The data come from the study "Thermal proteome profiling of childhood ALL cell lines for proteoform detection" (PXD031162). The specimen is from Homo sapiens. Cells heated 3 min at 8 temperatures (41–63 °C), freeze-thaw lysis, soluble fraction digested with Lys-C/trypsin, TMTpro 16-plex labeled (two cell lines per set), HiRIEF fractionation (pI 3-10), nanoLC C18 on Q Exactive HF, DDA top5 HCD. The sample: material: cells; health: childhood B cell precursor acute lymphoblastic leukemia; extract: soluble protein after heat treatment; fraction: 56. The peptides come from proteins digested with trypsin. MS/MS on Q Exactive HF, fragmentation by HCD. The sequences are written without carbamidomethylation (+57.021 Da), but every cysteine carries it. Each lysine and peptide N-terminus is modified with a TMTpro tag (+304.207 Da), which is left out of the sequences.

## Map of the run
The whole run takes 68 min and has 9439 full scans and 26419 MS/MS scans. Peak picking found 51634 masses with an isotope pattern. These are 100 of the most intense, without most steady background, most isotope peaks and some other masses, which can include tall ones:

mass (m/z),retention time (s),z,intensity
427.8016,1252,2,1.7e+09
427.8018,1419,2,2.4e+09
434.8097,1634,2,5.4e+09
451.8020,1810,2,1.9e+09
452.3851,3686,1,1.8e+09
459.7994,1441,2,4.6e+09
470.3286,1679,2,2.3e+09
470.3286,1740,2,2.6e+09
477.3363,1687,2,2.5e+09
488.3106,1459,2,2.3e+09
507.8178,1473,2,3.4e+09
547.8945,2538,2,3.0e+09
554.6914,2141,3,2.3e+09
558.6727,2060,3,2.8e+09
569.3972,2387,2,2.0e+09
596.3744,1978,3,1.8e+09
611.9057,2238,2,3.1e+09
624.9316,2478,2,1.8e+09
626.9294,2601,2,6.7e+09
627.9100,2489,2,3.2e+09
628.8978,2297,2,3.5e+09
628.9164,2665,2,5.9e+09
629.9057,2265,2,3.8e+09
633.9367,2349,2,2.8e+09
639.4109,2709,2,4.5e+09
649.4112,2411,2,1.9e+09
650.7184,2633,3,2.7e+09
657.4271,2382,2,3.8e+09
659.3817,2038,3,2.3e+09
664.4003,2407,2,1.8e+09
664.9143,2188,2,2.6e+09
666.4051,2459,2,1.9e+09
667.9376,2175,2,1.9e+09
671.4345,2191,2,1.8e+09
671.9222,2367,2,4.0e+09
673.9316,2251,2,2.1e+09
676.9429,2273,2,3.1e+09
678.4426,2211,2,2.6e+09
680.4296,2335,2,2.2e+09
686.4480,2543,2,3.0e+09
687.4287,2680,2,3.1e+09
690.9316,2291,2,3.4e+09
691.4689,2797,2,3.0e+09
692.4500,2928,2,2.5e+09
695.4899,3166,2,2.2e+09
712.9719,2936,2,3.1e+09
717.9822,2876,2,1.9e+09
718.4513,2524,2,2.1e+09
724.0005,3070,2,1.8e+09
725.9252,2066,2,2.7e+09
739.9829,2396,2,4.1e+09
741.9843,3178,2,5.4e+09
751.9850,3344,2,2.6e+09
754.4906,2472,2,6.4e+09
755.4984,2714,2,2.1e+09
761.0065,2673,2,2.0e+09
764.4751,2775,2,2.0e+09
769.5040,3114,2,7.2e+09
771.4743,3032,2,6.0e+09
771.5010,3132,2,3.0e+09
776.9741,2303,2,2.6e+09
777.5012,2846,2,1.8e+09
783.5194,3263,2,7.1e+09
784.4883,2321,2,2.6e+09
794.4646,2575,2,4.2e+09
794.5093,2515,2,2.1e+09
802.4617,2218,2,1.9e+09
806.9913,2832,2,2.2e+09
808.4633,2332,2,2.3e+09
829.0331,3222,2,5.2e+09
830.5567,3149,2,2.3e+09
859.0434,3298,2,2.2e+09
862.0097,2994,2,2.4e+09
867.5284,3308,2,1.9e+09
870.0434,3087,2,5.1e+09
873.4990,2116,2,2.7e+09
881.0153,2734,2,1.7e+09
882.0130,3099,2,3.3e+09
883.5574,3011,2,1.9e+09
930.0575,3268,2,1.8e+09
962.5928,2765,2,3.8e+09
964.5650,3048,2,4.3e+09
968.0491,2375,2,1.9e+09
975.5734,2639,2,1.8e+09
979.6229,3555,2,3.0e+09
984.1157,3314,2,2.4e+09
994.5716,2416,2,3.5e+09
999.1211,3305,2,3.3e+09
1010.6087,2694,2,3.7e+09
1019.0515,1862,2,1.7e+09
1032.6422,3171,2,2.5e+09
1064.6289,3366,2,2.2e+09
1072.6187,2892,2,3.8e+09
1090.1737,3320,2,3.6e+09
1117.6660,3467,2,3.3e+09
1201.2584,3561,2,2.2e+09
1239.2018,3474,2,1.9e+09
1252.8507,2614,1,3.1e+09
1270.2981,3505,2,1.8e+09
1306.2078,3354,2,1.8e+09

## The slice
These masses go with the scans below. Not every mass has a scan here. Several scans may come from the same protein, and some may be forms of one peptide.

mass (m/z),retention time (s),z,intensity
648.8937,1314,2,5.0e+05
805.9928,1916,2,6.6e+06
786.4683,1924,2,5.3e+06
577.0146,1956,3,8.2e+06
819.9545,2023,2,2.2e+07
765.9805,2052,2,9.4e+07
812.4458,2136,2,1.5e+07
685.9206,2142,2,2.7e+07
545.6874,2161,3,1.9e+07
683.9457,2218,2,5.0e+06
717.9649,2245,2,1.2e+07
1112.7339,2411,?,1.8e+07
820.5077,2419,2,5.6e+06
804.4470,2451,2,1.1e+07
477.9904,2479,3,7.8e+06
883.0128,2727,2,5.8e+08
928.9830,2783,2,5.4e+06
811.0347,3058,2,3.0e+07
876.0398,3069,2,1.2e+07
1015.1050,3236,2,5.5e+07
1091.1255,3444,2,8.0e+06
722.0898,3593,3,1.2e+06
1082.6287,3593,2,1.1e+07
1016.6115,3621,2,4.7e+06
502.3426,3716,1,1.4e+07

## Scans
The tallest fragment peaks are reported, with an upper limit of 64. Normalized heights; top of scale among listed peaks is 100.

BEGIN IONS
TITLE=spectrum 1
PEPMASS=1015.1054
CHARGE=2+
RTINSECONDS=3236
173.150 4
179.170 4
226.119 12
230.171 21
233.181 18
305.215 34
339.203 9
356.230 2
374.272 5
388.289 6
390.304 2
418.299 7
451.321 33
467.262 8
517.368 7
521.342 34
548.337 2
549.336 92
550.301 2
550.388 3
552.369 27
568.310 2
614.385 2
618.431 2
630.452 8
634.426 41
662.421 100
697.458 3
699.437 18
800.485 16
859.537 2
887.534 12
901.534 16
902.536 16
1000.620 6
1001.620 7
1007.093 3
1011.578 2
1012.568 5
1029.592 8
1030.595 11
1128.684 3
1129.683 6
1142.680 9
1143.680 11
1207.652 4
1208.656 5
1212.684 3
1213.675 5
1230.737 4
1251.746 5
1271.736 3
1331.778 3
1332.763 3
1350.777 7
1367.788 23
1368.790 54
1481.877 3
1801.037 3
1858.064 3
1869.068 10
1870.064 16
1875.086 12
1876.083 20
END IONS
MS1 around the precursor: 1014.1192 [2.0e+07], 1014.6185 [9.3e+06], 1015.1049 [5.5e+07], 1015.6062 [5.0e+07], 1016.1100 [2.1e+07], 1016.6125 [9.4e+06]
Interpretation: PFLPQLQTTFTK
Chance of being right: 99%
Other contenders: nothing close
Source protein: Stalled ribosome sensor GCN1 (GCN1, Q92616)
What each peak is:
* 226.119 = int(PQ)
* 305.215 = tag ion
* 339.203 = int(LPQ)
* 374.272 = a1
* 451.321 = y1
* 467.262 = int(PQLQ)
* 521.342 = a2
* 549.336 = b2
* 552.369 = y2
* 568.310 = int(PQLQT)
* 634.426 = a3
* 662.421 = b3
* 699.437 = y3
* 800.485 = y4
* 859.537 = a5
* 887.534 = b5
* 901.534 = y5
* 902.536 = y5 iso1
* 1000.620 = b6
* 1001.620 = b6 iso1
* 1011.578 = y6-H2O
* 1012.568 = y6-NH3
* 1029.592 = y6
* 1128.684 = b7
* 1142.680 = y7
* 1143.680 = y7 iso1
* 1367.788 = y9

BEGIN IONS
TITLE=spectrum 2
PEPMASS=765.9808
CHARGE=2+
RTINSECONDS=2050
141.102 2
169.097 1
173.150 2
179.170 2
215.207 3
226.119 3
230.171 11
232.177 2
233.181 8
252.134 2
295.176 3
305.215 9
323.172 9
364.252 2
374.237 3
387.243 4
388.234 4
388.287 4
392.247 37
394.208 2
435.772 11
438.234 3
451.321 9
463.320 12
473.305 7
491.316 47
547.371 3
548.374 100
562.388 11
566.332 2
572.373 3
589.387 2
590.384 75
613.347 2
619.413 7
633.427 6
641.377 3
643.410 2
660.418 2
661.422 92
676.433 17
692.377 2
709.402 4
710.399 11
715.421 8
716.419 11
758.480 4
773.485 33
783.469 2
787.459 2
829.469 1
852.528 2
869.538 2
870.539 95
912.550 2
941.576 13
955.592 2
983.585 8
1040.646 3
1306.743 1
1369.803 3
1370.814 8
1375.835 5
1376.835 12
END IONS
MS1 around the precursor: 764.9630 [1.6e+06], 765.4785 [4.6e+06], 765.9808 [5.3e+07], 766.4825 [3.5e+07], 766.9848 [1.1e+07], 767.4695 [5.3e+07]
Interpretation: SVVAPPGAPK
Chance of being right: 99%
Other contenders: nothing close
Source protein: Eukaryotic peptide chain release factor GTP-binding subunit ERF3A (GSPT1, P15170)
What each peak is:
* 141.102 = int(AP-CO)
* 169.097 = int(AP)
* 226.119 = int(PGA)
* 252.134 = int(PPG)
* 305.215 = tag ion
* 323.172 = int(APPG)
* 364.252 = a1
* 387.243 = y5++
* 392.247 = b1
* 435.772 = y6++
* 451.321 = y1
* 463.320 = a2
* 473.305 = b2-H2O
* 491.316 = b2
* 548.374 = y2
* 562.388 = a3
* 572.373 = b3-H2O
* 590.384 = b3
* 619.413 = y3
* 633.427 = a4
* 643.410 = b4-H2O
* 661.422 = b4
* 676.433 = y4
* 758.480 = b5
* 773.485 = y5
* 870.539 = y6
* 912.550 = b7
* 941.576 = y7
* 955.592 = a8
* 983.585 = b8
* 1040.646 = y8

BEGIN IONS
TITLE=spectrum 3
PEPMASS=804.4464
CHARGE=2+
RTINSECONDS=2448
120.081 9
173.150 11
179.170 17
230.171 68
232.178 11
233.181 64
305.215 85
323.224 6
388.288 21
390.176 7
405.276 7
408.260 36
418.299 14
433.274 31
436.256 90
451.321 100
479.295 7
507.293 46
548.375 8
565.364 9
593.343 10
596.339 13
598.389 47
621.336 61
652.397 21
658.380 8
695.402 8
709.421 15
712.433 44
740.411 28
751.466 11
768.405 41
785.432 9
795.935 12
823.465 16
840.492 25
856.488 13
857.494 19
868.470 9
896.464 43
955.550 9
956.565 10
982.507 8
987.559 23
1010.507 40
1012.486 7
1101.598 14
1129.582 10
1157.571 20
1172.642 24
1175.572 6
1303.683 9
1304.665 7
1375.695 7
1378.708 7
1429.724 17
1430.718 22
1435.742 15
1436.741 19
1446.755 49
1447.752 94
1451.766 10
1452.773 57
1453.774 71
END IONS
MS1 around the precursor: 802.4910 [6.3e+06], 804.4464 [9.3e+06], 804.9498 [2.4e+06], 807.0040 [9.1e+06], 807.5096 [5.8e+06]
Interpretation: MANFQNFK
Chance of being right: 99%
Other contenders: nothing close
Source protein: Hypoxia-inducible factor 1-alpha inhibitor (HIF1AN, Q9NWT6)
What each peak is:
* 120.081 = immonium F
* 305.215 = tag ion
* 390.176 = int(NFQ)
* 408.260 = a1
* 436.256 = b1
* 451.321 = y1
* 479.295 = a2
* 507.293 = b2
* 593.343 = a3
* 598.389 = y2
* 621.336 = b3
* 695.402 = y3-NH3
* 712.433 = y3
* 740.411 = a4
* 768.405 = b4
* 795.935 = precursor-NH3++
* 823.465 = y4-NH3
* 840.492 = y4
* 868.470 = a5
* 896.464 = b5
* 982.507 = a6
* 987.559 = y5
* 1010.507 = b6
* 1101.598 = y6
* 1129.582 = a7
* 1157.571 = b7
* 1172.642 = y7

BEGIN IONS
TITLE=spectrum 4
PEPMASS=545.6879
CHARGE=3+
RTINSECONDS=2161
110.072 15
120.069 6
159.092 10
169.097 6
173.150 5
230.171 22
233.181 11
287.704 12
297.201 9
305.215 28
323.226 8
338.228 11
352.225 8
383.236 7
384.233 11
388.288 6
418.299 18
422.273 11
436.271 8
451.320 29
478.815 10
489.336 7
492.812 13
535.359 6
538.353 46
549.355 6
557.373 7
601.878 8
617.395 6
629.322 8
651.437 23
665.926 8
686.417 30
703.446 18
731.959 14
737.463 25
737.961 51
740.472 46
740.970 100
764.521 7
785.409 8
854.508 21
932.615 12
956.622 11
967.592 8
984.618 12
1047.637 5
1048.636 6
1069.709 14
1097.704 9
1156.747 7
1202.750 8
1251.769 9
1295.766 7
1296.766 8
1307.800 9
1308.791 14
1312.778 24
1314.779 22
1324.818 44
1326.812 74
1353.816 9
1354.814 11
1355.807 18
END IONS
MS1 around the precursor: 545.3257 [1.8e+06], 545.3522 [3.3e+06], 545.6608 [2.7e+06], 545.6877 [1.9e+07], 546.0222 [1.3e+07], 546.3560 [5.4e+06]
Interpretation: IREPALLSK
Chance of being right: 99%
Other contenders: nothing close
Source protein: Helicase-like transcription factor (HLTF, Q14527)
What each peak is:
* 287.704 = b2++
* 305.215 = tag ion
* 352.225 = b3++
* 418.299 = b1
* 436.271 = b5++
* 451.320 = y1
* 492.812 = b6++
* 538.353 = y2
* 549.355 = b7++
* 557.373 = b2-NH3
* 651.437 = y3
* 686.417 = b3-NH3
* 703.446 = b3
* 764.521 = y4
* 854.508 = b5-NH3
* 932.615 = y6
* 956.622 = a6
* 967.592 = b6-NH3
* 984.618 = b6
* 1069.709 = a7
* 1097.704 = b7

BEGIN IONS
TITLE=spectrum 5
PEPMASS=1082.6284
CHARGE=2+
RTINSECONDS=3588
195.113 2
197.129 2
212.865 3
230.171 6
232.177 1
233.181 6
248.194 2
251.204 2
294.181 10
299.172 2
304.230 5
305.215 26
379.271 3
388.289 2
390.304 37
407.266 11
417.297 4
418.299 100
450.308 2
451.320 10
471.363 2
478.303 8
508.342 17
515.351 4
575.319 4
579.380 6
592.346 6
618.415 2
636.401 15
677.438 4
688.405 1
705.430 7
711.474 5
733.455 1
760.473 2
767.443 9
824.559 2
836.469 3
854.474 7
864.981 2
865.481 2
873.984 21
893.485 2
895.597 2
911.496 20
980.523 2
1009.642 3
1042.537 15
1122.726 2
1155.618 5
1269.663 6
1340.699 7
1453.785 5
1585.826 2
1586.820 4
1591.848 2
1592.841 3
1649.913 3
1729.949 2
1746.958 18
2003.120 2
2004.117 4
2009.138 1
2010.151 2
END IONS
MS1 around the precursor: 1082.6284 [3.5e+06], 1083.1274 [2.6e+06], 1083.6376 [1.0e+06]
Interpretation: LPPVLANLMGSMGAGK
Chance of being right: 99%
Other contenders: nothing close
Source protein: Serine/threonine-protein phosphatase 1 regulatory subunit 10 (PPP1R10, Q96QC0)
What each peak is:
* 195.113 = int(PP)
* 197.129 = int(PV)
* 294.181 = int(PPV)
* 299.172 = int(LAN)
* 305.215 = tag ion
* 390.304 = a1
* 407.266 = int(PPVL)
* 418.299 = b1
* 451.320 = y1
* 478.303 = int(PPVLA)
* 508.342 = y2
* 515.351 = b2
* 579.380 = y3
* 592.346 = int(PPVLAN)
* 636.401 = y4
* 711.474 = b4
* 767.443 = y5
* 824.559 = b5
* 836.469 = y6-H2O
* 854.474 = y6
* 864.981 = y15-H2O++
* 865.481 = y15-H2O++ iso1
* 873.984 = y15++
* 893.485 = y7-H2O
* 895.597 = b6
* 911.496 = y7
* 1009.642 = b7
* 1042.537 = y8
* 1122.726 = b8
* 1155.618 = y9
* 1269.663 = y10
* 1340.699 = y11
* 1453.785 = y12
* 1649.913 = y14
* 1729.949 = y15-NH3
* 1746.958 = y15

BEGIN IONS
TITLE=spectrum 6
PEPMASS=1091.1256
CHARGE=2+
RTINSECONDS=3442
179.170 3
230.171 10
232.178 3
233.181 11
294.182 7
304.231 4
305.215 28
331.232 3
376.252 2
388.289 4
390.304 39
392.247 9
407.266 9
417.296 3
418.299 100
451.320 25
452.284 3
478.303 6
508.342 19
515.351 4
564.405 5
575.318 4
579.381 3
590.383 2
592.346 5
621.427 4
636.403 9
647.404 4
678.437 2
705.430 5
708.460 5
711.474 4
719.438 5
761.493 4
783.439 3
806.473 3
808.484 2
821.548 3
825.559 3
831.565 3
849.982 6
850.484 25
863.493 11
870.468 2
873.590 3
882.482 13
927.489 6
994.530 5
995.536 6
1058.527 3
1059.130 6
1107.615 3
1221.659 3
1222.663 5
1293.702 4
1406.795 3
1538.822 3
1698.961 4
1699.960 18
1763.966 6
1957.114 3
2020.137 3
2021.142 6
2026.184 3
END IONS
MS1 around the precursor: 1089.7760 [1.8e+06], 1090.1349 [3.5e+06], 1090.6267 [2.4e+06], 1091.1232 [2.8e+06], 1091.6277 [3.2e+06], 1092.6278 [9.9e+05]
Interpretation: LPPVLANLMGSM(+15.99)GAGK with an M+1 precursor
Chance of being right: 55%
Other contenders: LPPVLAN(+0.98)LMGSM(+15.99)GAGK, probability 45%
Deamidation and a 13C precursor both add about 1 Da.
Source protein: Serine/threonine-protein phosphatase 1 regulatory subunit 10 (PPP1R10, Q96QC0)
What each peak is, assuming the first:
* 294.182 = int(PPV)
* 305.215 = tag ion
* 390.304 = a1
* 407.266 = int(PPVL)
* 418.299 = b1
* 451.320 = y1
* 478.303 = int(PPVLA)
* 508.342 = y2
* 515.351 = b2
* 579.381 = y3
* 592.346 = int(PPVLAN)
* 636.403 = y4
* 711.474 = b4
* 719.438 = y5-CH4SO
* 783.439 = y5
* 806.473 = y6-CH4SO
* 863.493 = y7-CH4SO
* 870.468 = y6
* 927.489 = y7
* 994.530 = y8-CH4SO
* 995.536 = y8-CH4SO iso1
* 1058.527 = y8
* 1107.615 = y9-CH4SO
* 1221.659 = y10-CH4SO
* 1222.663 = y10-CH4SO iso1
* 1698.961 = y15-CH4SO
* 1699.960 = y15-CH4SO iso1

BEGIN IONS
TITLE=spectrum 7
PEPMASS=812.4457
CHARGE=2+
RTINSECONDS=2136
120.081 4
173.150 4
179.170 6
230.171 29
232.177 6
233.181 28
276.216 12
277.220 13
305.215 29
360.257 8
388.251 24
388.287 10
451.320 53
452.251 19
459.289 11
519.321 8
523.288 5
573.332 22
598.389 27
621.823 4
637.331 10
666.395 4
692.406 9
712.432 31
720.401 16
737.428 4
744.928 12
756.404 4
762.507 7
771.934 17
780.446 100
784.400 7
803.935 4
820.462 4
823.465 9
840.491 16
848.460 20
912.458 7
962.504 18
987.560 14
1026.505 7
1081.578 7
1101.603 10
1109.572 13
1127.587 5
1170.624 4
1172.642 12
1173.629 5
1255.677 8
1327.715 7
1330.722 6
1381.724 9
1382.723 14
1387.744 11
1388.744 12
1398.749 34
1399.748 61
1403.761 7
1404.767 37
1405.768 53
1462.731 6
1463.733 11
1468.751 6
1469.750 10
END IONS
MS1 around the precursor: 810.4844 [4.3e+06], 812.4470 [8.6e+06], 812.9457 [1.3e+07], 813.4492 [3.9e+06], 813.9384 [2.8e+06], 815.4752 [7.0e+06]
Compared with scan 3, the neutral mass is about 16.00 Da heavier. Shared peaks include that scan's y1, y2, y3, y4, y5, y6 and y7. Shifted by that mass: scan 3's b1 to 452.251, b2 to 523.288, b3 to 637.331, b4 to 784.400, b5 to 912.458.
Interpretation: M(+15.99)ANFQNFK
Chance of being right: 99%
Other contenders: nothing close
Source protein: Hypoxia-inducible factor 1-alpha inhibitor (HIF1AN, Q9NWT6)
What each peak is:
* 120.081 = immonium F
* 305.215 = tag ion
* 451.320 = y1
* 452.251 = b1
* 459.289 = b2-CH4SO
* 523.288 = b2
* 573.332 = b3-CH4SO
* 598.389 = y2
* 637.331 = b3
* 712.432 = y3
* 720.401 = b4-CH4SO
* 756.404 = a4
* 780.446 = precursor-CH4SO++
* 784.400 = b4
* 803.935 = precursor-NH3++
* 823.465 = y4-NH3
* 840.491 = y4
* 848.460 = b5-CH4SO
* 912.458 = b5
* 962.504 = b6-CH4SO
* 987.560 = y5
* 1026.505 = b6
* 1101.603 = y6
* 1109.572 = b7-CH4SO
* 1172.642 = y7

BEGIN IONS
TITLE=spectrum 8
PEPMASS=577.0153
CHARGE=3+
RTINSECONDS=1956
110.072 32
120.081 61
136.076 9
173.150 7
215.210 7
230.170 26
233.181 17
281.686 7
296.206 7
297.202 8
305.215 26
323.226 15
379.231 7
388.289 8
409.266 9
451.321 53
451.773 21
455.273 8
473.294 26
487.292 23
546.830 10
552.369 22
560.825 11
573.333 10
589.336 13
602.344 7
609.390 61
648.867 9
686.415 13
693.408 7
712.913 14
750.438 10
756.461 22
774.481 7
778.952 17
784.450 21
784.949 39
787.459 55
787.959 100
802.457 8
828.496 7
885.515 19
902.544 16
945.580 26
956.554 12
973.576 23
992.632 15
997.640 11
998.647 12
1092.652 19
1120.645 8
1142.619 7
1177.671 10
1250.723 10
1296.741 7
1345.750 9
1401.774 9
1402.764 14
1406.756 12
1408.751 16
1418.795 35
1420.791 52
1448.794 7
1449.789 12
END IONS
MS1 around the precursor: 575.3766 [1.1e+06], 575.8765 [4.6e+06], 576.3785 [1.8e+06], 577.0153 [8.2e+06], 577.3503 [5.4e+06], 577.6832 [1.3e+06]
Interpretation: RELAAGAFGTK
Chance of being right: 99%
Other contenders: nothing close
Source protein: Helicase-like transcription factor (HLTF, Q14527)
What each peak is:
* 120.081 = immonium F
* 305.215 = tag ion
* 379.231 = b4-NH3++
* 451.321 = y1
* 451.773 = b6++
* 487.292 = b7++
* 552.369 = y2
* 560.825 = b8++
* 573.333 = b2-NH3
* 589.336 = b9++
* 609.390 = y3
* 686.415 = b3-NH3
* 756.461 = y4
* 774.481 = b4
* 828.496 = b5-NH3
* 885.515 = b6-NH3
* 902.544 = b6
* 945.580 = a7
* 956.554 = b7-NH3
* 973.576 = b7
* 1092.652 = a8
* 1120.645 = b8
* 1177.671 = b9

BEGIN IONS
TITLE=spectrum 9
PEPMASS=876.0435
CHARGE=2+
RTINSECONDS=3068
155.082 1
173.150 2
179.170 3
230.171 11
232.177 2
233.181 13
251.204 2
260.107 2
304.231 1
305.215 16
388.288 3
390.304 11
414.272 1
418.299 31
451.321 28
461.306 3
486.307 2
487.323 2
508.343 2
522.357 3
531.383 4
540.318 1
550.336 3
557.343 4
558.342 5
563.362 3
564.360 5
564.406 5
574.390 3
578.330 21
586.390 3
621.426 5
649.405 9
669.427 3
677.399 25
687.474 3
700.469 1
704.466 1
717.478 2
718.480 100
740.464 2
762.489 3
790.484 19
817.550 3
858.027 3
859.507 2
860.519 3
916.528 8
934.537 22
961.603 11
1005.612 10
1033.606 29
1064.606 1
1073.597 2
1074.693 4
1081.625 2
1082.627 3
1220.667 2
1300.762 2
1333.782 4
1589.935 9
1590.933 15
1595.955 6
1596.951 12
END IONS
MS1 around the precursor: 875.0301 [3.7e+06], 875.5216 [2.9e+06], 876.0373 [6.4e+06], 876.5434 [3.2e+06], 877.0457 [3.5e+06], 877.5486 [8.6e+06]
Interpretation: LCVISGVPGLK
Chance of being right: 99%
Other contenders: nothing close
Source protein: Stalled ribosome sensor GCN1 (GCN1, Q92616)
What each peak is:
* 155.082 = int(PG)
* 260.107 = int(CV)
* 305.215 = tag ion
* 390.304 = a1
* 418.299 = b1
* 451.321 = y1
* 550.336 = a2
* 564.406 = y2
* 578.330 = b2
* 621.426 = y3
* 649.405 = a3
* 677.399 = b3
* 700.469 = y4-H2O
* 718.480 = y4
* 762.489 = a4
* 790.484 = b4
* 817.550 = y5
* 859.507 = b5-H2O
* 916.528 = b6-H2O
* 934.537 = b6
* 961.603 = y7
* 1005.612 = a7
* 1033.606 = b7
* 1074.693 = y8
* 1300.762 = b10
* 1333.782 = y10

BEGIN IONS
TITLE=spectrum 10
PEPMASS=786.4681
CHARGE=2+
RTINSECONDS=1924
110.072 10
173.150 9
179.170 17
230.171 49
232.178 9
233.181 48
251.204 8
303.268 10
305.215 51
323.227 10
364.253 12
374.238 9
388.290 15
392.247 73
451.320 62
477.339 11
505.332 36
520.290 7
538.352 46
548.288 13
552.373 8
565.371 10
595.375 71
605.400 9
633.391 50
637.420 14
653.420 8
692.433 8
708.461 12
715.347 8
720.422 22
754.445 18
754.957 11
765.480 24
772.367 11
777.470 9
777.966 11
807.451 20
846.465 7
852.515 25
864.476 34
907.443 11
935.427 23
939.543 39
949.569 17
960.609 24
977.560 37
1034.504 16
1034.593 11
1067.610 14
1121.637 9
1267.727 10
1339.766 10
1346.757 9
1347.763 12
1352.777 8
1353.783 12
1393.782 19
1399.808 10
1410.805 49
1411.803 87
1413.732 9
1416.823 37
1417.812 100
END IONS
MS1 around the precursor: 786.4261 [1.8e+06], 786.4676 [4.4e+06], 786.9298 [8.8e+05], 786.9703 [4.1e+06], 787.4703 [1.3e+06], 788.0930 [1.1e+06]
Interpretation: SLQSSGIGSK
Chance of being right: 99%
Other contenders: nothing close
Source protein: Stalled ribosome sensor GCN1 (GCN1, Q92616)
What each peak is:
* 305.215 = tag ion
* 364.253 = a1
* 374.238 = y5-H2O++
* 392.247 = b1
* 451.320 = y1
* 477.339 = a2
* 505.332 = b2
* 538.352 = y2
* 595.375 = y3
* 605.400 = a3
* 633.391 = b3
* 708.461 = y4
* 720.422 = b4
* 765.480 = y5
* 777.470 = precursor-H2O++
* 777.966 = precursor-H2O++ iso1
* 807.451 = b5
* 846.465 = b6-H2O
* 852.515 = y6
* 864.476 = b6
* 939.543 = y7
* 949.569 = a7
* 977.560 = b7
* 1067.610 = y8

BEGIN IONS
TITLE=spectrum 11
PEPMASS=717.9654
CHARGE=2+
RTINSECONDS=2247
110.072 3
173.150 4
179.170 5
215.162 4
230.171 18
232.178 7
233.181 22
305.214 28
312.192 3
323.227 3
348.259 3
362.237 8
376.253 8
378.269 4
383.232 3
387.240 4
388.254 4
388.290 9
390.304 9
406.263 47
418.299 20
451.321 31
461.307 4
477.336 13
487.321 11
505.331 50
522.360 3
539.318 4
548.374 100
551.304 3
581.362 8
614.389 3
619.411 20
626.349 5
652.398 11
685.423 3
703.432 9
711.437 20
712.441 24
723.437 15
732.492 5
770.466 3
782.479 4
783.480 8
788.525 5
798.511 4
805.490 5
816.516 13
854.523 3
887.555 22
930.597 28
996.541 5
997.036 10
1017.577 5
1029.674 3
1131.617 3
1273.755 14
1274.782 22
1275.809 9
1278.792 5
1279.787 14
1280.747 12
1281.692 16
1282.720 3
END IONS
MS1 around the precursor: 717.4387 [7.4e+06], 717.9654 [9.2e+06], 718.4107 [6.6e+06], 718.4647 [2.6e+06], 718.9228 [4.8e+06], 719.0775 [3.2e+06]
Interpretation: TVPTLAPK
Chance of being right: 99%
Other contenders: nothing close
Source protein: PEST proteolytic signal-containing nuclear protein (PCNP, Q8WW12)
What each peak is:
* 305.214 = tag ion
* 312.192 = int(PTL)
* 378.269 = a1
* 383.232 = int(PTLA)
* 406.263 = b1
* 451.321 = y1
* 477.336 = a2
* 487.321 = b2-H2O
* 505.331 = b2
* 548.374 = y2
* 619.411 = y3
* 685.423 = b4-H2O
* 703.432 = b4
* 732.492 = y4
* 788.525 = a5
* 798.511 = b5-H2O
* 816.516 = b5
* 887.555 = b6
* 930.597 = y6
* 1029.674 = y7

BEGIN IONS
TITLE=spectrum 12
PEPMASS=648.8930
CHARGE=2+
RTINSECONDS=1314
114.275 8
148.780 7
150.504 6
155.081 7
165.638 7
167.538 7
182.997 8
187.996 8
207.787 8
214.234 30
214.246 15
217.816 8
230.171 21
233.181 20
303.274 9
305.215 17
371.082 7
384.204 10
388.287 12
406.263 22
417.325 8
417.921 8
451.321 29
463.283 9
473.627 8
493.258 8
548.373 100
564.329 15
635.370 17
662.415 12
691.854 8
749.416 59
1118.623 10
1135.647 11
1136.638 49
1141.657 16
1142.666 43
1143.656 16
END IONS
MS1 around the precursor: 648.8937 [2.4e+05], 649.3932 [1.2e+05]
Interpretation: TGTANPK
Chance of being right: 98%
Other contenders: nothing close
Source protein: Dipeptidyl peptidase 8 (DPP8, Q6V1X1)
What each peak is:
* 305.215 = tag ion
* 406.263 = b1
* 451.321 = y1
* 463.283 = b2
* 548.373 = y2
* 564.329 = b3
* 635.370 = b4
* 662.415 = y3
* 749.416 = b5

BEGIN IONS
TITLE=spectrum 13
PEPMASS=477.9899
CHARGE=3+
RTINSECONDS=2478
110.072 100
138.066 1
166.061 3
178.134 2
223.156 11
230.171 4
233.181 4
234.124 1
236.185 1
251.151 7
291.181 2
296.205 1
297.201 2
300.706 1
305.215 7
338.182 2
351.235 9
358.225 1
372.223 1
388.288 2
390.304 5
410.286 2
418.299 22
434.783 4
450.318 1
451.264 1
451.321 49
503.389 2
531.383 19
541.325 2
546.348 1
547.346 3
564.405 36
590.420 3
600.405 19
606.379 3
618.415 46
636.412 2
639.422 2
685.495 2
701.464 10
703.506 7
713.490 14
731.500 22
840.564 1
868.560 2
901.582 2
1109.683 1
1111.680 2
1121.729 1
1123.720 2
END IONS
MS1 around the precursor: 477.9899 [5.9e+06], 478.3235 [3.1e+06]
Interpretation: LISIHIK
Chance of being right: 80%
Other contenders: LISLHIK, probability 15%
I/L variants: identical fragment masses.
Source protein: Stalled ribosome sensor GCN1 (GCN1, Q92616) (or a close relative)
What each peak is, assuming the first:
* 110.072 = immonium H
* 223.156 = int(IH-CO)
* 251.151 = int(IH)
* 305.215 = tag ion
* 338.182 = int(SIH)
* 351.235 = y3++
* 390.304 = a1
* 418.299 = b1
* 434.783 = b5++
* 451.264 = int(ISIH)
* 451.321 = y1
* 503.389 = a2
* 531.383 = b2
* 564.405 = y2
* 590.420 = a3
* 600.405 = b3-H2O
* 618.415 = b3
* 701.464 = y3
* 703.506 = a4
* 713.490 = b4-H2O
* 731.500 = b4
* 840.564 = a5
* 868.560 = b5
* 901.582 = y5

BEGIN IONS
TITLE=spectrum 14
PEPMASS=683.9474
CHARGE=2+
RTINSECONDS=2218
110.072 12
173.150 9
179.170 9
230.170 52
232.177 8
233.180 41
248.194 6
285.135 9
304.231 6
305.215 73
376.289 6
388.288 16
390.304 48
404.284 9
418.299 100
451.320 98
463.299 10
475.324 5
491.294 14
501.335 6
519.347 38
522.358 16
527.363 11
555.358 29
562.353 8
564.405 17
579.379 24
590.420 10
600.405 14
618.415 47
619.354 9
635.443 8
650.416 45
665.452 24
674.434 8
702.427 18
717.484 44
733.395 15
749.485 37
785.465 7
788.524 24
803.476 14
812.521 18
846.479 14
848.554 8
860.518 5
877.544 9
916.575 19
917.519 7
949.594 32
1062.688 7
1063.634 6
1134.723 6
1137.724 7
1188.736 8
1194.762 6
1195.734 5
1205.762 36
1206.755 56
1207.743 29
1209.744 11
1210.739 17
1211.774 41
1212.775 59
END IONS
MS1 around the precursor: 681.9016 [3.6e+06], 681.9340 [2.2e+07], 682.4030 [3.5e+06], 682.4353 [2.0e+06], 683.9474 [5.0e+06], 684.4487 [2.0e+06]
Interpretation: LTVVAQK
Chance of being right: 90%
Other contenders: nothing close
Source protein: Stalled ribosome sensor GCN1 (GCN1, Q92616)
What each peak is:
* 305.215 = tag ion
* 390.304 = a1
* 418.299 = b1
* 451.320 = y1
* 501.335 = b2-H2O
* 519.347 = b2
* 562.353 = y2-NH3
* 579.379 = y2
* 590.420 = a3
* 600.405 = b3-H2O
* 618.415 = b3
* 650.416 = y3
* 717.484 = b4
* 749.485 = y4
* 788.524 = b5
* 848.554 = y5
* 916.575 = b6
* 949.594 = y6

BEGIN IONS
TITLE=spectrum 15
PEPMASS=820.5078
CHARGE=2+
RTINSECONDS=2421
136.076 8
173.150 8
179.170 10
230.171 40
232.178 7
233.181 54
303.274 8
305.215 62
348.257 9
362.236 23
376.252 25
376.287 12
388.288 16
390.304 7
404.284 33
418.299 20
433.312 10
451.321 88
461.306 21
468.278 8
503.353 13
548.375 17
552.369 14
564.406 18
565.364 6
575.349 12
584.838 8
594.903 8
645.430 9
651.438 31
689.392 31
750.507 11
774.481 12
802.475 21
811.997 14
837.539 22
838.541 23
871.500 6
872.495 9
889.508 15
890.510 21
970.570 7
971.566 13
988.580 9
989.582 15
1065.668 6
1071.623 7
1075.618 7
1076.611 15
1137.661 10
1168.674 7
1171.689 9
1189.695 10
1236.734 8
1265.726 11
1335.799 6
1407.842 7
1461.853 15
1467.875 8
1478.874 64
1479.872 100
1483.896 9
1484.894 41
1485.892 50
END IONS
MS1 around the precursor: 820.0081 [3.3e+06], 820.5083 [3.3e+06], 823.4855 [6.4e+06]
Interpretation: GVNNISVSLK with an M+1 precursor
Chance of being right: 99%
Other contenders: nothing close
Source protein: Neuron navigator 1 (NAV1, Q8NEY1)
What each peak is:
* 305.215 = tag ion
* 362.236 = b1
* 433.312 = a2
* 451.321 = y1
* 461.306 = b2
* 564.406 = y2
* 575.349 = b3
* 651.438 = y3
* 689.392 = b4
* 750.507 = y4
* 774.481 = a5
* 802.475 = b5
* 837.539 = y5
* 838.541 = y5 iso1
* 871.500 = b6-H2O
* 889.508 = b6
* 890.510 = b6 iso1
* 970.570 = b7-H2O
* 971.566 = b7-H2O iso1
* 988.580 = b7
* 989.582 = b7 iso1
* 1075.618 = b8

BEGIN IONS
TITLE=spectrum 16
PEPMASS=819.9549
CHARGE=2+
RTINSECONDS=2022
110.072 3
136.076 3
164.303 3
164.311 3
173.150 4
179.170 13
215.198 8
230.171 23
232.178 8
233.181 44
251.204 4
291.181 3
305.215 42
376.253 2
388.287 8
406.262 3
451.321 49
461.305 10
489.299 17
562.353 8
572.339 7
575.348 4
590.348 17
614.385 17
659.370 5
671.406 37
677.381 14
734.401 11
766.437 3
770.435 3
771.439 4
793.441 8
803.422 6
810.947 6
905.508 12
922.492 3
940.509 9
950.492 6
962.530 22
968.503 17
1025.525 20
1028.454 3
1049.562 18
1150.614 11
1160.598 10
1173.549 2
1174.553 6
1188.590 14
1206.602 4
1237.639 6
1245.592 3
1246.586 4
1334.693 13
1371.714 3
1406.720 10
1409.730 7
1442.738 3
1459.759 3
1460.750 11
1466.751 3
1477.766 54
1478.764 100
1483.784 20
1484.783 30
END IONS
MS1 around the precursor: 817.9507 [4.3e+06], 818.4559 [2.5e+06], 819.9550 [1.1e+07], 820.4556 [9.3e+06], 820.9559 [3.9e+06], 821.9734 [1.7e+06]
Interpretation: PSTSGSFGYK
Chance of being right: 99%
Other contenders: nothing close
Source protein: Neuron navigator 1 (NAV1, Q8NEY1)
What each peak is:
* 136.076 = immonium Y
* 305.215 = tag ion
* 451.321 = y1
* 461.305 = a2
* 489.299 = b2
* 562.353 = a3
* 572.339 = b3-H2O
* 590.348 = b3
* 614.385 = y2
* 659.370 = b4-H2O
* 671.406 = y3
* 677.381 = b4
* 734.401 = b5
* 803.422 = b6-H2O
* 810.947 = precursor-H2O++
* 905.508 = y5
* 940.509 = a7
* 950.492 = b7-H2O
* 962.530 = y6
* 968.503 = b7
* 1025.525 = b8
* 1049.562 = y7
* 1150.614 = y8
* 1160.598 = a9
* 1188.590 = b9
* 1237.639 = y9

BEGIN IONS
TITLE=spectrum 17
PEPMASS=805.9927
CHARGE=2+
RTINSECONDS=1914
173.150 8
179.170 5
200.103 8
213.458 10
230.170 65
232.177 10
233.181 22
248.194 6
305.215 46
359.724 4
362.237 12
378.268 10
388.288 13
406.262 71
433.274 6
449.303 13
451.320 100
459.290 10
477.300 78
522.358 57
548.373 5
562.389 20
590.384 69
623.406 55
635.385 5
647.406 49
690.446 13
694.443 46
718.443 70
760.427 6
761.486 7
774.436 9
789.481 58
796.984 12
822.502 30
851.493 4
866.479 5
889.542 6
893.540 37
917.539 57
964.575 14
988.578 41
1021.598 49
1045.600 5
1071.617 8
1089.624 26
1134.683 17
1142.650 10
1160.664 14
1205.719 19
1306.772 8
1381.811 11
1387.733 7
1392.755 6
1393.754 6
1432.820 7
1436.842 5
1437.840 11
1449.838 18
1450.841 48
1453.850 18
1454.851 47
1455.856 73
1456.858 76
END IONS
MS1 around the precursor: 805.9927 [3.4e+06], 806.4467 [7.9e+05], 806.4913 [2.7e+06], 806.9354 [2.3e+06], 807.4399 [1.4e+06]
Interpretation: TALGAAQATAK
Chance of being right: 99%
Other contenders: nothing close
Source protein: Prefoldin subunit 5 (PFDN5, Q99471)
What each peak is:
* 200.103 = int(AQ)
* 305.215 = tag ion
* 378.268 = a1
* 406.262 = b1
* 449.303 = a2
* 451.320 = y1
* 459.290 = b2-H2O
* 477.300 = b2
* 522.358 = y2
* 562.389 = a3
* 590.384 = b3
* 623.406 = y3
* 647.406 = b4
* 690.446 = a5
* 694.443 = y4
* 718.443 = b5
* 761.486 = a6
* 789.481 = b6
* 796.984 = precursor-H2O++
* 822.502 = y5
* 889.542 = a7
* 893.540 = y6
* 917.539 = b7
* 964.575 = y7
* 988.578 = b8
* 1021.598 = y8
* 1071.617 = b9-H2O
* 1089.624 = b9
* 1134.683 = y9
* 1142.650 = b10-H2O
* 1160.664 = b10
* 1205.719 = y10

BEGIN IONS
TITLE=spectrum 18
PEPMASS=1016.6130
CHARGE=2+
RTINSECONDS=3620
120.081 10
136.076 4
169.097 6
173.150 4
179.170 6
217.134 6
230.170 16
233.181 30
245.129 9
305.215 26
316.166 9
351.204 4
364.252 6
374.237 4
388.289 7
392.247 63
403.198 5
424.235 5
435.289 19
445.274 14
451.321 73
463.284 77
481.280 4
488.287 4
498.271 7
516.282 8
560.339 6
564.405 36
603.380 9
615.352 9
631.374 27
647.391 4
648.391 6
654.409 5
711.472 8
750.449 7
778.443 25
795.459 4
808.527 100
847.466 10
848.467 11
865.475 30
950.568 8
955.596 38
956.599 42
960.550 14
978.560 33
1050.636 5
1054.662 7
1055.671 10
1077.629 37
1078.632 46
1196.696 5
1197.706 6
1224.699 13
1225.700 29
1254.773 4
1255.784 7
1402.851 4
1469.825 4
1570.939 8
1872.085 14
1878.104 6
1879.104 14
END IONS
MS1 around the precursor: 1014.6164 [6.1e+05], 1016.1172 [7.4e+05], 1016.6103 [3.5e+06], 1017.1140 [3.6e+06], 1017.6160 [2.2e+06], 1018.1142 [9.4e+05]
Interpretation: SAPAFSLVFPFLK
Chance of being right: 99%
Other contenders: nothing close
Source protein: Stalled ribosome sensor GCN1 (GCN1, Q92616)
What each peak is:
* 120.081 = immonium F
* 169.097 = int(AP)
* 217.134 = int(FP-CO)
* 245.129 = int(FP)
* 305.215 = tag ion
* 316.166 = int(PAF)
* 364.252 = a1
* 392.247 = b1
* 403.198 = int(PAFS)
* 435.289 = a2
* 445.274 = b2-H2O
* 451.321 = y1
* 463.284 = b2
* 516.282 = int(PAFSL)
* 560.339 = b3
* 564.405 = y2
* 603.380 = a4
* 615.352 = int(PAFSLV)
* 631.374 = b4
* 711.472 = y3
* 750.449 = a5
* 778.443 = b5
* 808.527 = y4
* 847.466 = b6-H2O
* 848.467 = b6-H2O iso1
* 865.475 = b6
* 950.568 = a7
* 955.596 = y5
* 956.599 = y5 iso1
* 960.550 = b7-H2O
* 978.560 = b7
* 1054.662 = y6
* 1077.629 = b8
* 1078.632 = b8 iso1
* 1196.696 = a9
* 1197.706 = a9 iso1
* 1224.699 = b9
* 1254.773 = y8

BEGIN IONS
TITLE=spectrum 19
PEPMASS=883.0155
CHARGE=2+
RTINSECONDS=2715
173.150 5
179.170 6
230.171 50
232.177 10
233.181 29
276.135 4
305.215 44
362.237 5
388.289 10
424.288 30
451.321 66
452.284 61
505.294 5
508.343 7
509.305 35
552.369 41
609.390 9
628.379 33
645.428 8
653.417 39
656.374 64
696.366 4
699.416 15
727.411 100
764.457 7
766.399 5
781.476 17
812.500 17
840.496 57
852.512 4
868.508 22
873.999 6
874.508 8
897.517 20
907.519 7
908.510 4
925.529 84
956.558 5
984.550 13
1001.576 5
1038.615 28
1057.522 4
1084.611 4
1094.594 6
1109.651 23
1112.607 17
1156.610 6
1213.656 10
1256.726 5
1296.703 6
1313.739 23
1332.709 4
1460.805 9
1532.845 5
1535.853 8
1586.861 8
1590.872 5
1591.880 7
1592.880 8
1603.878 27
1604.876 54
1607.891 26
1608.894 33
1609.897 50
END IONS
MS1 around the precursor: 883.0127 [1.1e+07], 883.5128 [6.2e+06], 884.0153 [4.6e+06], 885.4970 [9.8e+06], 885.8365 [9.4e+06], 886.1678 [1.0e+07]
Interpretation: FGFAIGSQTTK
Chance of being right: 99%
Other contenders: nothing close
Source protein: PEST proteolytic signal-containing nuclear protein (PCNP, Q8WW12)
What each peak is:
* 276.135 = int(GFA)
* 305.215 = tag ion
* 424.288 = a1
* 451.321 = y1
* 452.284 = b1
* 509.305 = b2
* 552.369 = y2
* 628.379 = a3
* 653.417 = y3
* 656.374 = b3
* 699.416 = a4
* 727.411 = b4
* 764.457 = y4-NH3
* 781.476 = y4
* 812.500 = a5
* 840.496 = b5
* 868.508 = y5
* 897.517 = b6
* 907.519 = y6-H2O
* 908.510 = y6-NH3
* 925.529 = y6
* 956.558 = a7
* 984.550 = b7
* 1038.615 = y7
* 1084.611 = a8
* 1094.594 = b8-H2O
* 1109.651 = y8
* 1112.607 = b8
* 1213.656 = b9
* 1256.726 = y9
* 1296.703 = b10-H2O
* 1313.739 = y10

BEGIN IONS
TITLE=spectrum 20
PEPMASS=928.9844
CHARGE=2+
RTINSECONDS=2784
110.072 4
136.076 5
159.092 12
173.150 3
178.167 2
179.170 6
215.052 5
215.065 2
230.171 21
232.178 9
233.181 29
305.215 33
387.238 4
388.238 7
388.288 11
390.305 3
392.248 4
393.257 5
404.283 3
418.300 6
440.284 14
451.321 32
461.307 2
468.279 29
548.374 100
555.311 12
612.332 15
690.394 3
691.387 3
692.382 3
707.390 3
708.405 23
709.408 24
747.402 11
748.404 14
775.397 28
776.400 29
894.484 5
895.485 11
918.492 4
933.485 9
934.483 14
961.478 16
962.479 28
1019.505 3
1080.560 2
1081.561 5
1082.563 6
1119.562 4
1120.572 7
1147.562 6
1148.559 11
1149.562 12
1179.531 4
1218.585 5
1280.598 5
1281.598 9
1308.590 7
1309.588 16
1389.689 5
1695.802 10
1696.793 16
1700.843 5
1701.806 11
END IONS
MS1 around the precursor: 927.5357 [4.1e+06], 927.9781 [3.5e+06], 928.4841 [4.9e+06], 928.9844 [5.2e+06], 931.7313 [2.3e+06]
Interpretation: YSGYWWCPK with an M+2 precursor
Chance of being right: 99%
Other contenders: nothing close
Source protein: Dipeptidyl peptidase 8 (DPP8, Q6V1X1)
What each peak is:
* 136.076 = immonium Y
* 159.092 = immonium W
* 305.215 = tag ion
* 440.284 = a1
* 451.321 = y1
* 468.279 = b1
* 548.374 = y2
* 555.311 = b2
* 612.332 = b3
* 690.394 = y3-H2O
* 708.405 = y3
* 709.408 = y3 iso1
* 747.402 = a4
* 748.404 = a4 iso1
* 775.397 = b4
* 776.400 = b4 iso1
* 894.484 = y4
* 895.485 = y4 iso1
* 933.485 = a5
* 934.483 = a5 iso1
* 961.478 = b5
* 962.479 = b5 iso1
* 1080.560 = y5
* 1081.561 = y5 iso1
* 1082.563 = y5 iso2
* 1119.562 = a6
* 1120.572 = a6 iso1
* 1147.562 = b6
* 1148.559 = b6 iso1
* 1149.562 = b6 iso2

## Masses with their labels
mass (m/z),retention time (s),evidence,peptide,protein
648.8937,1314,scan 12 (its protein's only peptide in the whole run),TGTANPK,DPP8 (rests on one peptide)
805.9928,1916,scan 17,TALGAAQATAK,PFDN5
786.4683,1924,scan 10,SLQSSGIGSK,GCN1
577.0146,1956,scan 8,RELAAGAFGTK,HLTF
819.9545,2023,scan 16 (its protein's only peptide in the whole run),PSTSGSFGYK,NAV1 (rests on one peptide)
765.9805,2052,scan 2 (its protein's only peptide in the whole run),SVVAPPGAPK,GSPT1 (rests on one peptide)
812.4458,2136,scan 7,M(+15.99)ANFQNFK,HIF1AN
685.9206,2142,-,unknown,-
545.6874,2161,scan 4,IREPALLSK,HLTF
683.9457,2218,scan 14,LTVVAQK,GCN1
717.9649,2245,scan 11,TVPTLAPK,PCNP
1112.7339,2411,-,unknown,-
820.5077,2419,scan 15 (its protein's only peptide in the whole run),GVNNISVSLK with an M+1 precursor,NAV1 (rests on one peptide)
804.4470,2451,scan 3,MANFQNFK,HIF1AN
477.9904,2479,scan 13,LISIHIK (I or L uncertain),GCN1 (or a close relative)
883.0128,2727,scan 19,FGFAIGSQTTK,PCNP
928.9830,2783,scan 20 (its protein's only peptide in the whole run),YSGYWWCPK with an M+2 precursor,DPP8 (rests on one peptide)
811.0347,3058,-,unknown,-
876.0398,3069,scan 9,LCVISGVPGLK,GCN1
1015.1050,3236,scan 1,PFLPQLQTTFTK,GCN1
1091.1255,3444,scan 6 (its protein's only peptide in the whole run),LPPVLANLMGSM(+15.99)GAGK with an M+1 precursor (uncertain),PPP1R10 (rests on one peptide)
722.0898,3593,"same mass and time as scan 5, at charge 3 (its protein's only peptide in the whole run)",LPPVLANLMGSMGAGK,PPP1R10 (rests on one peptide)
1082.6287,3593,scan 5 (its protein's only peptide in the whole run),LPPVLANLMGSMGAGK,PPP1R10 (rests on one peptide)
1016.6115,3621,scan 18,SAPAFSLVFPFLK,GCN1
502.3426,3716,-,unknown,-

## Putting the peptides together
- Scans 1, 9, 10, 13, 14 and 18: 6 peptides of Stalled ribosome sensor GCN1 (GCN1, Q92616). These scans cover residues 92-101, 353-359, 647-657, 974-986, 2343-2354 and 2374-2380 of its 2671 residues. 1 of the peptides could also come from a close relative.
- Scans 4 and 8: 2 peptides of Helicase-like transcription factor (HLTF, Q14527). These scans cover residues 515-523 and 978-988 of its 1009 residues.
- Scans 11 and 19: 2 peptides of PEST proteolytic signal-containing nuclear protein (PCNP, Q8WW12). These scans cover residues 71-81 and 98-105 of its 178 residues.
- Scans 12 and 20: 2 peptides of Dipeptidyl peptidase 8 (DPP8, Q6V1X1). These scans cover residues 280-288 and 334-340 of its 898 residues.
- Scans 15 and 16: 2 peptides of Neuron navigator 1 (NAV1, Q8NEY1). These scans cover residues 599-608 and 1511-1520 of its 1877 residues.